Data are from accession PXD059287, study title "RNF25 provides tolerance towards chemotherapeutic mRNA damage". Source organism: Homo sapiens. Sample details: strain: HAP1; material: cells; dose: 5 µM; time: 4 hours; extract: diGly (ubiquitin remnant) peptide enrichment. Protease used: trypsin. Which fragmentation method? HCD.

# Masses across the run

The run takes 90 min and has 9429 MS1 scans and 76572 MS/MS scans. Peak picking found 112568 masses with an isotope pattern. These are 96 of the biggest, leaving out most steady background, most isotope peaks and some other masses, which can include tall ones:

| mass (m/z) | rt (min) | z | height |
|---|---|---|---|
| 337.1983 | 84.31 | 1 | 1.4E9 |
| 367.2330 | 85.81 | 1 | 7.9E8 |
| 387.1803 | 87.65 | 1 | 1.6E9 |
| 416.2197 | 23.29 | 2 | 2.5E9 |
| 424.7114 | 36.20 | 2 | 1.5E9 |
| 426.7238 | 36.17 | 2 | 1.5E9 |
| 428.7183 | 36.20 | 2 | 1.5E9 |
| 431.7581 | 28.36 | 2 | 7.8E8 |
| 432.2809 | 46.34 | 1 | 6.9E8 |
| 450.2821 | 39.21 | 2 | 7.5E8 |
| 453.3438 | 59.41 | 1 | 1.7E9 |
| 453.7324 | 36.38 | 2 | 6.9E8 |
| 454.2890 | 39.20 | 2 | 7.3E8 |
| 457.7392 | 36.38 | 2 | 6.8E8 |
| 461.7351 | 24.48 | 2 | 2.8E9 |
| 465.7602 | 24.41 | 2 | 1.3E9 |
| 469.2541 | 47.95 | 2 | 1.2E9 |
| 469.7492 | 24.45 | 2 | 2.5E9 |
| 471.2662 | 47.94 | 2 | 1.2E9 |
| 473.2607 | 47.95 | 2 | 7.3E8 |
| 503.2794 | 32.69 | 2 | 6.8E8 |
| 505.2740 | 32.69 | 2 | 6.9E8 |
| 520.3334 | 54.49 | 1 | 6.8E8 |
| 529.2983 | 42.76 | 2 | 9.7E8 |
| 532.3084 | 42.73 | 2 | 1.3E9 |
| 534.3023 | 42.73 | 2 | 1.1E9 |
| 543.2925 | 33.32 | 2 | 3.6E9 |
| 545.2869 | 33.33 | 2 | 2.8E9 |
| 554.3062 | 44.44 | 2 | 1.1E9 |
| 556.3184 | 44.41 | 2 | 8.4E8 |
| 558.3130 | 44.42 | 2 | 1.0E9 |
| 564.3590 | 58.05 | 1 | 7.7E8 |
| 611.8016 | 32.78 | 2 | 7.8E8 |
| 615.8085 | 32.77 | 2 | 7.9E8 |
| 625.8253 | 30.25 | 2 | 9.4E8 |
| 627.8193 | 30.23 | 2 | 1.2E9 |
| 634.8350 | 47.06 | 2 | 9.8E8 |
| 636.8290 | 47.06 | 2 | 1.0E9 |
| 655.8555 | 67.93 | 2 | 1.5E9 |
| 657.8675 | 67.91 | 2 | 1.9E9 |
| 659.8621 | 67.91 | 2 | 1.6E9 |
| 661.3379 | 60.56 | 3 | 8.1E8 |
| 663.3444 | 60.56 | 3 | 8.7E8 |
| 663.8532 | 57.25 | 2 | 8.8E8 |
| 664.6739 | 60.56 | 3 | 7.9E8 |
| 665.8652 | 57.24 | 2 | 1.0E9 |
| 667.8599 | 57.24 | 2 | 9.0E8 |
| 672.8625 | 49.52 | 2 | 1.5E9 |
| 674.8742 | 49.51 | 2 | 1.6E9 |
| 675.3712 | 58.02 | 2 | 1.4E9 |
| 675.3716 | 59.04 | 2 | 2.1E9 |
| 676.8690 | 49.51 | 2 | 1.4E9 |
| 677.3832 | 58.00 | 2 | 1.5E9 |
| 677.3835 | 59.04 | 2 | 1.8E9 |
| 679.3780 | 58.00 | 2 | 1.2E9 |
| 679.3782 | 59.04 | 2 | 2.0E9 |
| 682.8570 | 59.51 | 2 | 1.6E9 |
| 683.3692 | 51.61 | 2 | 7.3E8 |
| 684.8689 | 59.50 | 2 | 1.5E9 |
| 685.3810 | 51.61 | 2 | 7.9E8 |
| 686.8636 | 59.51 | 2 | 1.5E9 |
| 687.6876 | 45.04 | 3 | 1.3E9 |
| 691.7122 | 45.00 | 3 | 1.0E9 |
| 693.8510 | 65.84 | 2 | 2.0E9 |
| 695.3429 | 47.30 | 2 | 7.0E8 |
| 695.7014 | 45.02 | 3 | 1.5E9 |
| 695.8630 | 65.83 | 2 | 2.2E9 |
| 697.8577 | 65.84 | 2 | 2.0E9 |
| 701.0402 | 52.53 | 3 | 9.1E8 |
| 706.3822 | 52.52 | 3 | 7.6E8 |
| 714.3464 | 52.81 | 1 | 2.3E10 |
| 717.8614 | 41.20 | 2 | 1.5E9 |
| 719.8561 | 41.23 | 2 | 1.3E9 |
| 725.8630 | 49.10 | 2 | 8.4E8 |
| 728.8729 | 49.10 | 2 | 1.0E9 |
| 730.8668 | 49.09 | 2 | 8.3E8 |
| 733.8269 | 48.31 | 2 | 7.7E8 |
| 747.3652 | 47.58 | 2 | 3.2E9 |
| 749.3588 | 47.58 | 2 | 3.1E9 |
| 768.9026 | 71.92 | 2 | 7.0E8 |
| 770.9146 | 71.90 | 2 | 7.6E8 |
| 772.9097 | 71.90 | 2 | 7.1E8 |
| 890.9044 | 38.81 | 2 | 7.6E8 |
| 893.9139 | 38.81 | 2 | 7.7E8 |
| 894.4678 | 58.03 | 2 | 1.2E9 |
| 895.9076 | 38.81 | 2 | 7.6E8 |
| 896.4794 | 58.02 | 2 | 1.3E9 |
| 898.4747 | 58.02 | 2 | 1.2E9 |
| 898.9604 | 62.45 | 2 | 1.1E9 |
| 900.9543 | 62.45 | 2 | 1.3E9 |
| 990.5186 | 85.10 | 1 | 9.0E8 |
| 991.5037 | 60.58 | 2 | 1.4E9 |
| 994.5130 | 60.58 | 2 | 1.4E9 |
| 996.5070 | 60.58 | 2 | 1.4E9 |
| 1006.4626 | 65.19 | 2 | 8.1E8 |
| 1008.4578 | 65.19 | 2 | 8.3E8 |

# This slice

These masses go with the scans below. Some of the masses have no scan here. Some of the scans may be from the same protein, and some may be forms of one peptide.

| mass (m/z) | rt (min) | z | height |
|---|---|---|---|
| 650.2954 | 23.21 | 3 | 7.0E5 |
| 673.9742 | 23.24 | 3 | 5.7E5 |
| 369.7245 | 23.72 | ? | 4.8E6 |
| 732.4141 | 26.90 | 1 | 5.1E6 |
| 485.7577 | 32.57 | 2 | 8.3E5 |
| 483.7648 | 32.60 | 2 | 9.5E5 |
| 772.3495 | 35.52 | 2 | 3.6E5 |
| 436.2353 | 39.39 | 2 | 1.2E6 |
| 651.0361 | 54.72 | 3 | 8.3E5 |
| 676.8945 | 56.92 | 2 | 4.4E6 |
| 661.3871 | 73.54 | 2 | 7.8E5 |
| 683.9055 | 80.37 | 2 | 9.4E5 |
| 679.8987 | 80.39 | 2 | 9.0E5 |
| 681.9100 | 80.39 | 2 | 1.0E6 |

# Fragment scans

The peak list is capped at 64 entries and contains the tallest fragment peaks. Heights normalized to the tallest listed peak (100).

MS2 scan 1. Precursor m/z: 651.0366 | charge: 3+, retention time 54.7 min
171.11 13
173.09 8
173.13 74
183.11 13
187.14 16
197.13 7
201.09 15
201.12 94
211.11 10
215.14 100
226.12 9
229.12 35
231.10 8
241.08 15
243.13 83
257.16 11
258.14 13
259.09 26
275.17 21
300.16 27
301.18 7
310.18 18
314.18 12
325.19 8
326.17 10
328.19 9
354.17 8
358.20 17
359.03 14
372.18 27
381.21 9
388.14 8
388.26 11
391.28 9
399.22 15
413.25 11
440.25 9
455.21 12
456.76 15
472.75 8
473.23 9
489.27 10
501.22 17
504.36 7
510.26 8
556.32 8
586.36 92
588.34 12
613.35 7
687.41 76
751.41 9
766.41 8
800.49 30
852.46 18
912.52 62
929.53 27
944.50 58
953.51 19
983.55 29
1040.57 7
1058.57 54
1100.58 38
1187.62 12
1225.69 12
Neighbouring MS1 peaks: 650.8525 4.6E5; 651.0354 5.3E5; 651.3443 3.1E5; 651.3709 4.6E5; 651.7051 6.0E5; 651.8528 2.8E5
Explained peaks: 489.27 = y5 | 588.34 = y6 +V | 687.41 = y7 +V | 912.52 = y9 +PQ | 456.76 = y9(2+) | 983.55 = y10 +A | 1225.69 = y11 +K[GG] | 613.35 = y11(2+) | 229.12 = b2 +EV | 328.19 = b3 +V | 399.22 = b4 +A | 211.11 = b2-H2O | 310.18 = b3-H2O | 381.21 = b4-H2O | 510.26 = b5-H2O | 201.12 = a2 | 300.16 = int VAE | 325.19 = int PQV
Interpretation: EVVAEVVK[GG]APQVVAEAAK [0.99]
From: H/ACA ribonucleoprotein complex subunit DKC1 (DKC1, O60832)

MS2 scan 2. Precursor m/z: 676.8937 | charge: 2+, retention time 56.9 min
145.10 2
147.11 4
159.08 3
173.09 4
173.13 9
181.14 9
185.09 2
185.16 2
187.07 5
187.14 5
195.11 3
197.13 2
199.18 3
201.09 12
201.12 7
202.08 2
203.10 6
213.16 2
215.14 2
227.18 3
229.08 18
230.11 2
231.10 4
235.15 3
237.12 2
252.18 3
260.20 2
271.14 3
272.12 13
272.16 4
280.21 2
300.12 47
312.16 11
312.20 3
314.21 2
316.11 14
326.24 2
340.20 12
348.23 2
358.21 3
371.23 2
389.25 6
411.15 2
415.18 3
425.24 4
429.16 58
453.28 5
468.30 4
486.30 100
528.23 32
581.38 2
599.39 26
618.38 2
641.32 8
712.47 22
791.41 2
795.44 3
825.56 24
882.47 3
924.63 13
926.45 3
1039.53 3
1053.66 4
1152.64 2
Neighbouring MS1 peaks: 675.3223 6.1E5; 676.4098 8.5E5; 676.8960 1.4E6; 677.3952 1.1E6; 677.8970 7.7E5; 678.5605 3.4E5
Explained peaks: 147.11 = y1 +K | 389.25 = y2 +K[GG] | 486.30 = y3 +P | 599.39 = y4 +L | 712.47 = y5 +I | 825.56 = y6 +I | 924.63 = y7 +V | 1053.66 = y8 +E | 229.08 = b2 +[Acetyl]-AD | 300.12 = b3 +A | 429.16 = b4 +E | 528.23 = b5 +V | 641.32 = b6 +I | 581.38 = y4-H2O | 411.15 = b4-H2O | 201.09 = a2 | 272.12 = a3 | 159.08 = int DA-CO | 185.16 = int VI-CO | 187.07 = int DA | 199.18 = int II-CO | 213.16 = int VI | 227.18 = int II | 312.20 = int PK[GG]-CO | 316.11 = int DAE | 326.24 = int VII | 340.20 = int PK[GG] | 415.18 = int DAEV | 453.28 = int LPK[GG]
Interpretation: [Acetyl]-ADAEVIILPK[GG]K [0.95]
From: H/ACA ribonucleoprotein complex subunit DKC1 (DKC1, O60832)

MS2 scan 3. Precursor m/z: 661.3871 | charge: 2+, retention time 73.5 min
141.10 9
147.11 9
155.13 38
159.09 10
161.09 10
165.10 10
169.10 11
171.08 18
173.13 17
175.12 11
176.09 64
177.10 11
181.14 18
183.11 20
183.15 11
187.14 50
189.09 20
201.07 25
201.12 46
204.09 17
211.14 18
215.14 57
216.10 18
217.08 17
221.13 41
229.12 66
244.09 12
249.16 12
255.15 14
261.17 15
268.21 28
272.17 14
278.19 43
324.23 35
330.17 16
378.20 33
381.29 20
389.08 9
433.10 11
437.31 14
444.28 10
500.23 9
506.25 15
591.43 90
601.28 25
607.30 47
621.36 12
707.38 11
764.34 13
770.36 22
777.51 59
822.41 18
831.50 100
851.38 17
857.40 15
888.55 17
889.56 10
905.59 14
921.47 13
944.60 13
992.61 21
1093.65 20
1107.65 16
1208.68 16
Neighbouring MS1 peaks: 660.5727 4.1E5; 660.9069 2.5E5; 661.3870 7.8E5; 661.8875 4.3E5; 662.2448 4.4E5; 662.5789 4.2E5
Explained peaks: 155.13 = y1 +K[Label:13C(6)15N(2)] | 268.21 = y2 +L | 381.29 = y3 +L | 591.43 = y5 +PL | 777.51 = y6 +W | 992.61 = y8 +SQ | 1093.65 = y9 +T | 1208.68 = y10 +D | 229.12 = b2 +LD | 330.17 = b3 +T | 888.55 = y7-NH3 | 201.12 = a2 | 324.23 = int PLL | 437.31 = int PLLL | 159.09 = immonium W
Interpretation: LDTSQWPLLLK[Label:13C(6)15N(2)] [0.99]
From: H/ACA ribonucleoprotein complex subunit DKC1 (DKC1, O60832)

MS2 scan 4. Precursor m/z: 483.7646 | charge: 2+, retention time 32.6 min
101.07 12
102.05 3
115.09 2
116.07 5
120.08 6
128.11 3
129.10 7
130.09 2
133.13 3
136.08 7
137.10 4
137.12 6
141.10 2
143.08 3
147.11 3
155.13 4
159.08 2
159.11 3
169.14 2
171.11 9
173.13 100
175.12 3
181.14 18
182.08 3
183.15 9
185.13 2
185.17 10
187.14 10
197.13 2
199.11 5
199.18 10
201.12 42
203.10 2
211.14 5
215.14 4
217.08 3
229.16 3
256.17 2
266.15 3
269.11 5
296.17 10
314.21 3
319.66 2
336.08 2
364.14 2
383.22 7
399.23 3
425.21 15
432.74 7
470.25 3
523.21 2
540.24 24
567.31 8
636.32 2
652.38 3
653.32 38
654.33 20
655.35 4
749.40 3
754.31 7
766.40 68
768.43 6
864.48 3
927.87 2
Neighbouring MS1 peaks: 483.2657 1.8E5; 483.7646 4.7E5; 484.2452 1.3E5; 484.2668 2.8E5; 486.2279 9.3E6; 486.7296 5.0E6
Explained peaks: 181.14 = y1 +R[Label:13C(6)] | 296.17 = y2 +D | 425.21 = y3 +E | 540.24 = y4 +D | 653.32 = y5 +I | 766.40 = y6 +I | 201.12 = b2 +TV | 314.21 = b3 +I | 523.21 = y4-NH3 | 173.13 = a2 | 102.05 = immonium E
Interpretation: TVIIDEDR[Label:13C(6)] [0.99]
From: Adhesion G-protein coupled receptor V1 (ADGRV1, Q8WXG9)

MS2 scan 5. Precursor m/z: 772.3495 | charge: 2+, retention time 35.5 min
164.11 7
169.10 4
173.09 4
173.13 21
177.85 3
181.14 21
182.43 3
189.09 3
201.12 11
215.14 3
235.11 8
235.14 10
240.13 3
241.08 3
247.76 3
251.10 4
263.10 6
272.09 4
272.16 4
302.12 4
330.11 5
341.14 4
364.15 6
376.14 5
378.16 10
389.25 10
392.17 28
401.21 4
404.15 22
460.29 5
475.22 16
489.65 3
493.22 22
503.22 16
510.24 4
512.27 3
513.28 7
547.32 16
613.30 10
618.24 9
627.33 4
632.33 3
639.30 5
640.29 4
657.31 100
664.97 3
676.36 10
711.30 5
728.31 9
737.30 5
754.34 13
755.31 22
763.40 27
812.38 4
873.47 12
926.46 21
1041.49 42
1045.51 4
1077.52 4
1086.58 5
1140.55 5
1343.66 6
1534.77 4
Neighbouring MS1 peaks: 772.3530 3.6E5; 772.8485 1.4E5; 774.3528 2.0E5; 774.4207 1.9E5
Explained peaks: 389.25 = y2 +K[GG]K | 460.29 = y3 +A | 547.32 = y4 +S | 676.36 = y5 +E | 763.40 = y6 +S | 926.46 = y7 +Y | 1041.49 = y8 +D | 1140.55 = y9 +V | 241.08 = b2 +[Gln->pyro-Glu]-QE | 404.15 = b3 +Y | 503.22 = b4 +V | 618.24 = b5 +D | 376.14 = a3 | 475.22 = a4 | 378.16 = int YVD
Interpretation: [Gln->pyro-Glu]-QEYVDYSESAK[GG]K [0.85]; [Gln->pyro-Glu]-QEYVDYSESAKK[GG] [0.10]
The peaks do not settle the modification site.
From: H/ACA ribonucleoprotein complex subunit DKC1 (DKC1, O60832)

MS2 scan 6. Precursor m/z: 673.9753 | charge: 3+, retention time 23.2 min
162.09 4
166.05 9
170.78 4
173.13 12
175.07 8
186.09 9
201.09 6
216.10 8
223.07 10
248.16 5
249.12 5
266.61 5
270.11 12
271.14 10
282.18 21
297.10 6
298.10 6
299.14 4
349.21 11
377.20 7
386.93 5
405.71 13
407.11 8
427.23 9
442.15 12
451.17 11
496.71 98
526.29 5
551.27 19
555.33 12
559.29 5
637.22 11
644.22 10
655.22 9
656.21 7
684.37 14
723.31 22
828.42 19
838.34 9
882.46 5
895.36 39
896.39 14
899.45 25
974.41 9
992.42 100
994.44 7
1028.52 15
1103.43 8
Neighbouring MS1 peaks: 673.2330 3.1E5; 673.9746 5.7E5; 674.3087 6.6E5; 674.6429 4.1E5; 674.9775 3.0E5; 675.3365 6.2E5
Explained peaks: 248.16 = y2 +TK | 349.21 = y3 +T | 551.27 = y5 +SD | 723.31 = y7 +GD | 838.34 = y8 +D | 895.36 = y9 +G | 992.42 = y10 +P | 496.71 = y10(2+) | 555.33 = b5 | 684.37 = b6 +E | 828.42 = b8 +SG | 899.45 = b9 +A | 1028.52 = b10 +E | 974.41 = y10-H2O | 1103.43 = y11-H2O | 377.20 = b7-H2O(2+) | 405.71 = b8-H2O(2+) | 201.09 = int AE | 216.10 = int SGA | 270.11 = int PGD | 442.15 = int PGDGD
Interpretation: AK[GG]AGLESGAEPGDGDSDTTK [0.99]
From: H/ACA ribonucleoprotein complex subunit DKC1 (DKC1, O60832)

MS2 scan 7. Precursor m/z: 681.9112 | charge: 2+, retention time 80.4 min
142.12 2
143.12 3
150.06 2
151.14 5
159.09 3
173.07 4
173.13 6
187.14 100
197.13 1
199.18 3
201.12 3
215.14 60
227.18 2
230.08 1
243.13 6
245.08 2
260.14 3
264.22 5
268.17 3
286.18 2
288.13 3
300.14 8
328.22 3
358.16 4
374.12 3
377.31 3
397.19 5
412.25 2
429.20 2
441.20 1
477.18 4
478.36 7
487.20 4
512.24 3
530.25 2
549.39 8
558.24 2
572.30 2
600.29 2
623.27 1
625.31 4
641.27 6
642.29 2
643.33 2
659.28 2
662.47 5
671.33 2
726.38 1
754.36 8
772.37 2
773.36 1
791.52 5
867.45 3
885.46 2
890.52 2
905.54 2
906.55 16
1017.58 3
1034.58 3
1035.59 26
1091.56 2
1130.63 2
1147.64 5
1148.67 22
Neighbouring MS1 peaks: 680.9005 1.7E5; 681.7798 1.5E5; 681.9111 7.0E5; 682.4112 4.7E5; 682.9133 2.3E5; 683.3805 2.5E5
Explained peaks: 151.14 = y1 +K[Label:2H(4)] | 264.22 = y2 +L | 377.31 = y3 +I | 478.36 = y4 +T | 549.39 = y5 +A | 662.47 = y6 +I | 791.52 = y7 +E | 906.55 = y8 +D | 1035.59 = y9 +E | 1148.67 = y10 +I | 215.14 = b2 +TL | 328.22 = b3 +I | 572.30 = b5 +ED | 885.46 = b8 +EIA | 1017.58 = y9-H2O | 197.13 = b2-H2O | 867.45 = b8-H2O | 187.14 = a2 | 199.18 = int LI-CO | 227.18 = int LI | 243.13 = int IE | 245.08 = int ED | 268.17 = int IAT-H2O | 286.18 = int IAT | 358.16 = int IED | 374.12 = int EDE | 429.20 = int DEIA
Interpretation: TLIEDEIATILK[Label:2H(4)] [0.90]
From: Serine/threonine-protein kinase 3 (STK3, Q13188)

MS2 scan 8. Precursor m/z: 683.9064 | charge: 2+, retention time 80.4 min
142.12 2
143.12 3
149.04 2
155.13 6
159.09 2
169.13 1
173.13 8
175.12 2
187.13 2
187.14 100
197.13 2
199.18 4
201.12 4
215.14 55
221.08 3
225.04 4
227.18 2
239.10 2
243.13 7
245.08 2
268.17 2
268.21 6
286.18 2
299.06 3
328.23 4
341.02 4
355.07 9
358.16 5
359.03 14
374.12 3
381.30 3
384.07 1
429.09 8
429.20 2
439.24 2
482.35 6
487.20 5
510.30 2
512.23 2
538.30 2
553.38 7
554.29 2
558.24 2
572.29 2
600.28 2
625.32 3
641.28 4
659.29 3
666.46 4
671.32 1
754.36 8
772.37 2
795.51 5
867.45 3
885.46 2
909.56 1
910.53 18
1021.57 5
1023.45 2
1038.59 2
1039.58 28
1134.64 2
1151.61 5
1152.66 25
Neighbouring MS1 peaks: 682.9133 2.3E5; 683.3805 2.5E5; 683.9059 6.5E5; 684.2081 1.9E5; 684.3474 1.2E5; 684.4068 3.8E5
Against scan 7, the neutral mass is about 3.99 Da heavier. Shared peaks include that scan's b2, b3, b5 and b8. Shifted by that mass: that scan's y1 to 155.13, y2 to 268.21, y3 to 381.30, y4 to 482.35, y5 to 553.38.
Explained peaks: 155.13 = y1 +K[Label:13C(6)15N(2)] | 268.21 = y2 +L | 381.30 = y3 +I | 482.35 = y4 +T | 553.38 = y5 +A | 666.46 = y6 +I | 795.51 = y7 +E | 910.53 = y8 +D | 1039.58 = y9 +E | 1152.66 = y10 +I | 215.14 = b2 +TL | 328.23 = b3 +I | 572.29 = b5 +ED | 885.46 = b8 +EIA | 1021.57 = y9-H2O | 1134.64 = y10-H2O | 197.13 = b2-H2O | 554.29 = b5-H2O | 867.45 = b8-H2O | 187.14 = a2 | 199.18 = int LI-CO | 227.18 = int LI | 243.13 = int IE | 245.08 = int ED | 286.18 = int IAT | 358.16 = int IED | 374.12 = int EDE | 429.20 = int DEIA
Interpretation: TLIEDEIATILK[Label:13C(6)15N(2)] [0.90]
From: Serine/threonine-protein kinase 3 (STK3, Q13188)

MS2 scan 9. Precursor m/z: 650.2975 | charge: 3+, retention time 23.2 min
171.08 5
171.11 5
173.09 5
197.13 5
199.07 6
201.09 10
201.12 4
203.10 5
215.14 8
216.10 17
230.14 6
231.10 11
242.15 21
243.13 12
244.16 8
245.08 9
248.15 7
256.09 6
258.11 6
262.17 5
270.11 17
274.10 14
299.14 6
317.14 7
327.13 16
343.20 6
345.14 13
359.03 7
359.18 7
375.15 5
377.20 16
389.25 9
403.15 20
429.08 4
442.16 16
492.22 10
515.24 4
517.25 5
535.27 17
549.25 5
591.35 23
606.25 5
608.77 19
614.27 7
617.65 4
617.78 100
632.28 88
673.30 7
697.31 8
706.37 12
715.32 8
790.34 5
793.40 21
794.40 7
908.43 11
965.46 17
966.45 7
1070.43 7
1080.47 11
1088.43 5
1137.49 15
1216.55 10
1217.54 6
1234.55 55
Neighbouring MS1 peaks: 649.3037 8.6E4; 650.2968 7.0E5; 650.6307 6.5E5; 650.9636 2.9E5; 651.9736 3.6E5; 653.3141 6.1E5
Explained peaks: 389.25 = y2 +K[GG]K | 591.35 = y4 +TT | 706.37 = y5 +D | 793.40 = y6 +S | 908.43 = y7 +D | 965.46 = y8 +G | 1080.47 = y9 +D | 1137.49 = y10 +G | 1234.55 = y11 +P | 617.78 = y11(2+) | 242.15 = b3 +AGL | 515.24 = b6 +ESG | 715.32 = b8 +AE | 1216.55 = y11-H2O | 1217.54 = y11-NH3 | 608.77 = y11-H2O(2+) | 673.30 = y12-H2O(2+) | 697.31 = b8-H2O | 171.11 = int GL | 173.09 = int AE-CO | 201.09 = int AE | 203.10 = int TT | 215.14 = int LE-CO | 216.10 = int SGA | 243.13 = int LE | 256.09 = int ESG-H2O | 258.11 = int GAE | 274.10 = int ESG | 327.13 = int PGDG | 345.14 = int ESGA | 442.16 = int PGDGD
Interpretation: AGLESGAEPGDGDSDTTK[GG]K [0.95]; AGLESGAEPGDGDSDTTKK[GG] [0.05]
The peaks do not settle the modification site.
From: H/ACA ribonucleoprotein complex subunit DKC1 (DKC1, O60832)

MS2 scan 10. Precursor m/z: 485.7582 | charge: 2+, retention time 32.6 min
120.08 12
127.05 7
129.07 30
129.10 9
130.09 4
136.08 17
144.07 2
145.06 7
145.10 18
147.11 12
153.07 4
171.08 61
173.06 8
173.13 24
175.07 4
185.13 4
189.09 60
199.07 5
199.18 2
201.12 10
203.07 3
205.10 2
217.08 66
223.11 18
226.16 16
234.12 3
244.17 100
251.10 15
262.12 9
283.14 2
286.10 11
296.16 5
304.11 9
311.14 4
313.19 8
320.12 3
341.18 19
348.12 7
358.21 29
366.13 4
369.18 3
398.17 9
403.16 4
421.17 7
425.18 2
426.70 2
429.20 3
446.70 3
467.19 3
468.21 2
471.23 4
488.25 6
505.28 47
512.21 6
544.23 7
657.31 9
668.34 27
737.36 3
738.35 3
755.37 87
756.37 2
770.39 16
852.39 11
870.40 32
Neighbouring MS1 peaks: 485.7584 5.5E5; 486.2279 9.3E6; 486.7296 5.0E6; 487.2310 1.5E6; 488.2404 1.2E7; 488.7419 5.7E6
Relative to scan 4, the neutral mass is about 3.99 Da heavier. Recurring here: that scan's b2. Moved by the same mass: that scan's y1 to 185.13, y3 to 429.20, y4 to 544.23, y5 to 657.31, y6 to 770.39.
Explained peaks: 185.13 = y1 +R[Label:13C(6)15N(4)] | 429.20 = y3 +ED | 544.23 = y4 +D | 657.31 = y5 +I | 770.39 = y6 +I | 201.12 = b2 +TV | 173.13 = a2
Interpretation: TVIIDEDR[Label:13C(6)15N(4)] [0.70]
From: Adhesion G-protein coupled receptor V1 (ADGRV1, Q8WXG9), if the peptide is right

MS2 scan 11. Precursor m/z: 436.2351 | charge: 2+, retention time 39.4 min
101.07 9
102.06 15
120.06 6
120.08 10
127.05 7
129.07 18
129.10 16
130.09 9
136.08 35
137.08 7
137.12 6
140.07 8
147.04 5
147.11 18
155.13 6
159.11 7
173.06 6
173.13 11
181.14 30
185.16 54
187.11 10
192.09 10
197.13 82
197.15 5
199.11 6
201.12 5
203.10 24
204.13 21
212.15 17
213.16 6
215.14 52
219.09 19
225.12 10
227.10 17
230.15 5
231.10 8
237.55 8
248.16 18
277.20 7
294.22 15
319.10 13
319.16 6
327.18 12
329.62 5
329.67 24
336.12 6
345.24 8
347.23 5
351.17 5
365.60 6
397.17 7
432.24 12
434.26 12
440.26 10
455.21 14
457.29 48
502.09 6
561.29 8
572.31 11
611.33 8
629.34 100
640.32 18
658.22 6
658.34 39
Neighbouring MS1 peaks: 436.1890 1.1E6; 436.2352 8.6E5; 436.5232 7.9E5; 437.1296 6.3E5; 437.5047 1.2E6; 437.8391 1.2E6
Explained peaks: 181.14 = y1 +R[Label:13C(6)] | 294.22 = y2 +I | 457.29 = y3 +Y | 572.31 = y4 +D | 629.34 = y5 +G | 277.20 = y2-NH3 | 440.26 = y3-NH3 | 611.33 = y5-H2O | 225.12 = b2-H2O | 397.17 = b4-H2O | 102.06 = a1 | 215.14 = a2 | 136.08 = immonium Y | 137.08 = immonium Y 13C
Interpretation: EIGDYIR[Label:13C(6)] [0.99]
From: H/ACA ribonucleoprotein complex subunit DKC1 (DKC1, O60832)

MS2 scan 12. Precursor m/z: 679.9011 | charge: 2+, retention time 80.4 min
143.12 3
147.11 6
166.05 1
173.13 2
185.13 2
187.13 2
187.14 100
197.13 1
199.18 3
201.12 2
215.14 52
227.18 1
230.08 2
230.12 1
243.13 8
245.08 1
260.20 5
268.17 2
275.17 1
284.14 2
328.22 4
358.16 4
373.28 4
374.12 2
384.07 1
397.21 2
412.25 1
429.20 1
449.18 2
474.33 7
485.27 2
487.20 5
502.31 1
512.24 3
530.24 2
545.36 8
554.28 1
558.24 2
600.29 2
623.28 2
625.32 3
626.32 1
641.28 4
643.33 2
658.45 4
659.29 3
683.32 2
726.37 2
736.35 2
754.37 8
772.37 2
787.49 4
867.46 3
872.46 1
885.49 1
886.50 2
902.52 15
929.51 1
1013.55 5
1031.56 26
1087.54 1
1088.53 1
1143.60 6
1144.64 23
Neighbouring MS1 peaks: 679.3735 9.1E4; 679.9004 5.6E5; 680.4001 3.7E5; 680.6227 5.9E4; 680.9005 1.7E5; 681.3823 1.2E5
Compared with scan 7, this peptide measures about 4.02 Da lighter. Shared peaks include scan 7's b2 and b3. Shifted by that mass: that scan's y1 to 147.11, y2 to 260.20, y3 to 373.28, y4 to 474.33, y5 to 545.36.
Explained peaks: 147.11 = y1 +K | 260.20 = y2 +L | 373.28 = y3 +I | 474.33 = y4 +T | 545.36 = y5 +A | 658.45 = y6 +I | 787.49 = y7 +E | 902.52 = y8 +D | 1031.56 = y9 +E | 1144.64 = y10 +I | 215.14 = b2 +TL | 328.22 = b3 +I | 885.49 = y8-NH3 | 1013.55 = y9-H2O | 197.13 = b2-H2O | 554.28 = b5-H2O | 683.32 = b6-H2O | 187.14 = a2 | 185.13 = int IA | 199.18 = int LI-CO | 227.18 = int LI | 243.13 = int IE | 245.08 = int ED | 358.16 = int IED | 374.12 = int EDE | 487.20 = int IEDE
Interpretation: TLIEDEIATILK [0.90]
From: Serine/threonine-protein kinase 3 (STK3, Q13188)

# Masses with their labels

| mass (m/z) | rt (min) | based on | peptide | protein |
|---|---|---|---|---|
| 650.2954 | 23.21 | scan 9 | AGLESGAEPGDGDSDTTK[GG]K (site uncertain) | DKC1 |
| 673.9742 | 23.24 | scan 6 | AK[GG]AGLESGAEPGDGDSDTTK | DKC1 |
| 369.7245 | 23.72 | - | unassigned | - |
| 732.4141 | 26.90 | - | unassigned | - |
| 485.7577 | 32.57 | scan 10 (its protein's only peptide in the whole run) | TVIIDEDR[Label:13C(6)15N(4)] (uncertain) | ADGRV1, if the peptide is right (rests on one peptide) |
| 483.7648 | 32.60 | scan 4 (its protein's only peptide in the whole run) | TVIIDEDR[Label:13C(6)] | ADGRV1 (rests on one peptide) |
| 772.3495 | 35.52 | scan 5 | [Gln->pyro-Glu]-QEYVDYSESAK[GG]K (site uncertain) | DKC1 |
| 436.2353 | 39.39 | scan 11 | EIGDYIR[Label:13C(6)] | DKC1 |
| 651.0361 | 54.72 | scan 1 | EVVAEVVK[GG]APQVVAEAAK | DKC1 |
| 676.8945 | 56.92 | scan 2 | [Acetyl]-ADAEVIILPK[GG]K | DKC1 |
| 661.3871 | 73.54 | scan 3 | LDTSQWPLLLK[Label:13C(6)15N(2)] | DKC1 |
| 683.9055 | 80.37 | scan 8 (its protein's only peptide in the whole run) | TLIEDEIATILK[Label:13C(6)15N(2)] | STK3 (rests on one peptide) |
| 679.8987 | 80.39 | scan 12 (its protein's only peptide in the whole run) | TLIEDEIATILK | STK3 (rests on one peptide) |
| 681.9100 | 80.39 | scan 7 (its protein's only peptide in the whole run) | TLIEDEIATILK[Label:2H(4)] | STK3 (rests on one peptide) |

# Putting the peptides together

- Scans 1, 2, 3, 5, 6, 9 and 11: 7 peptides of H/ACA ribonucleoprotein complex subunit DKC1 (DKC1, O60832). These scans cover residues 2-12, 47-57, 82-88, 414-443 and 479-499 of its 514 residues.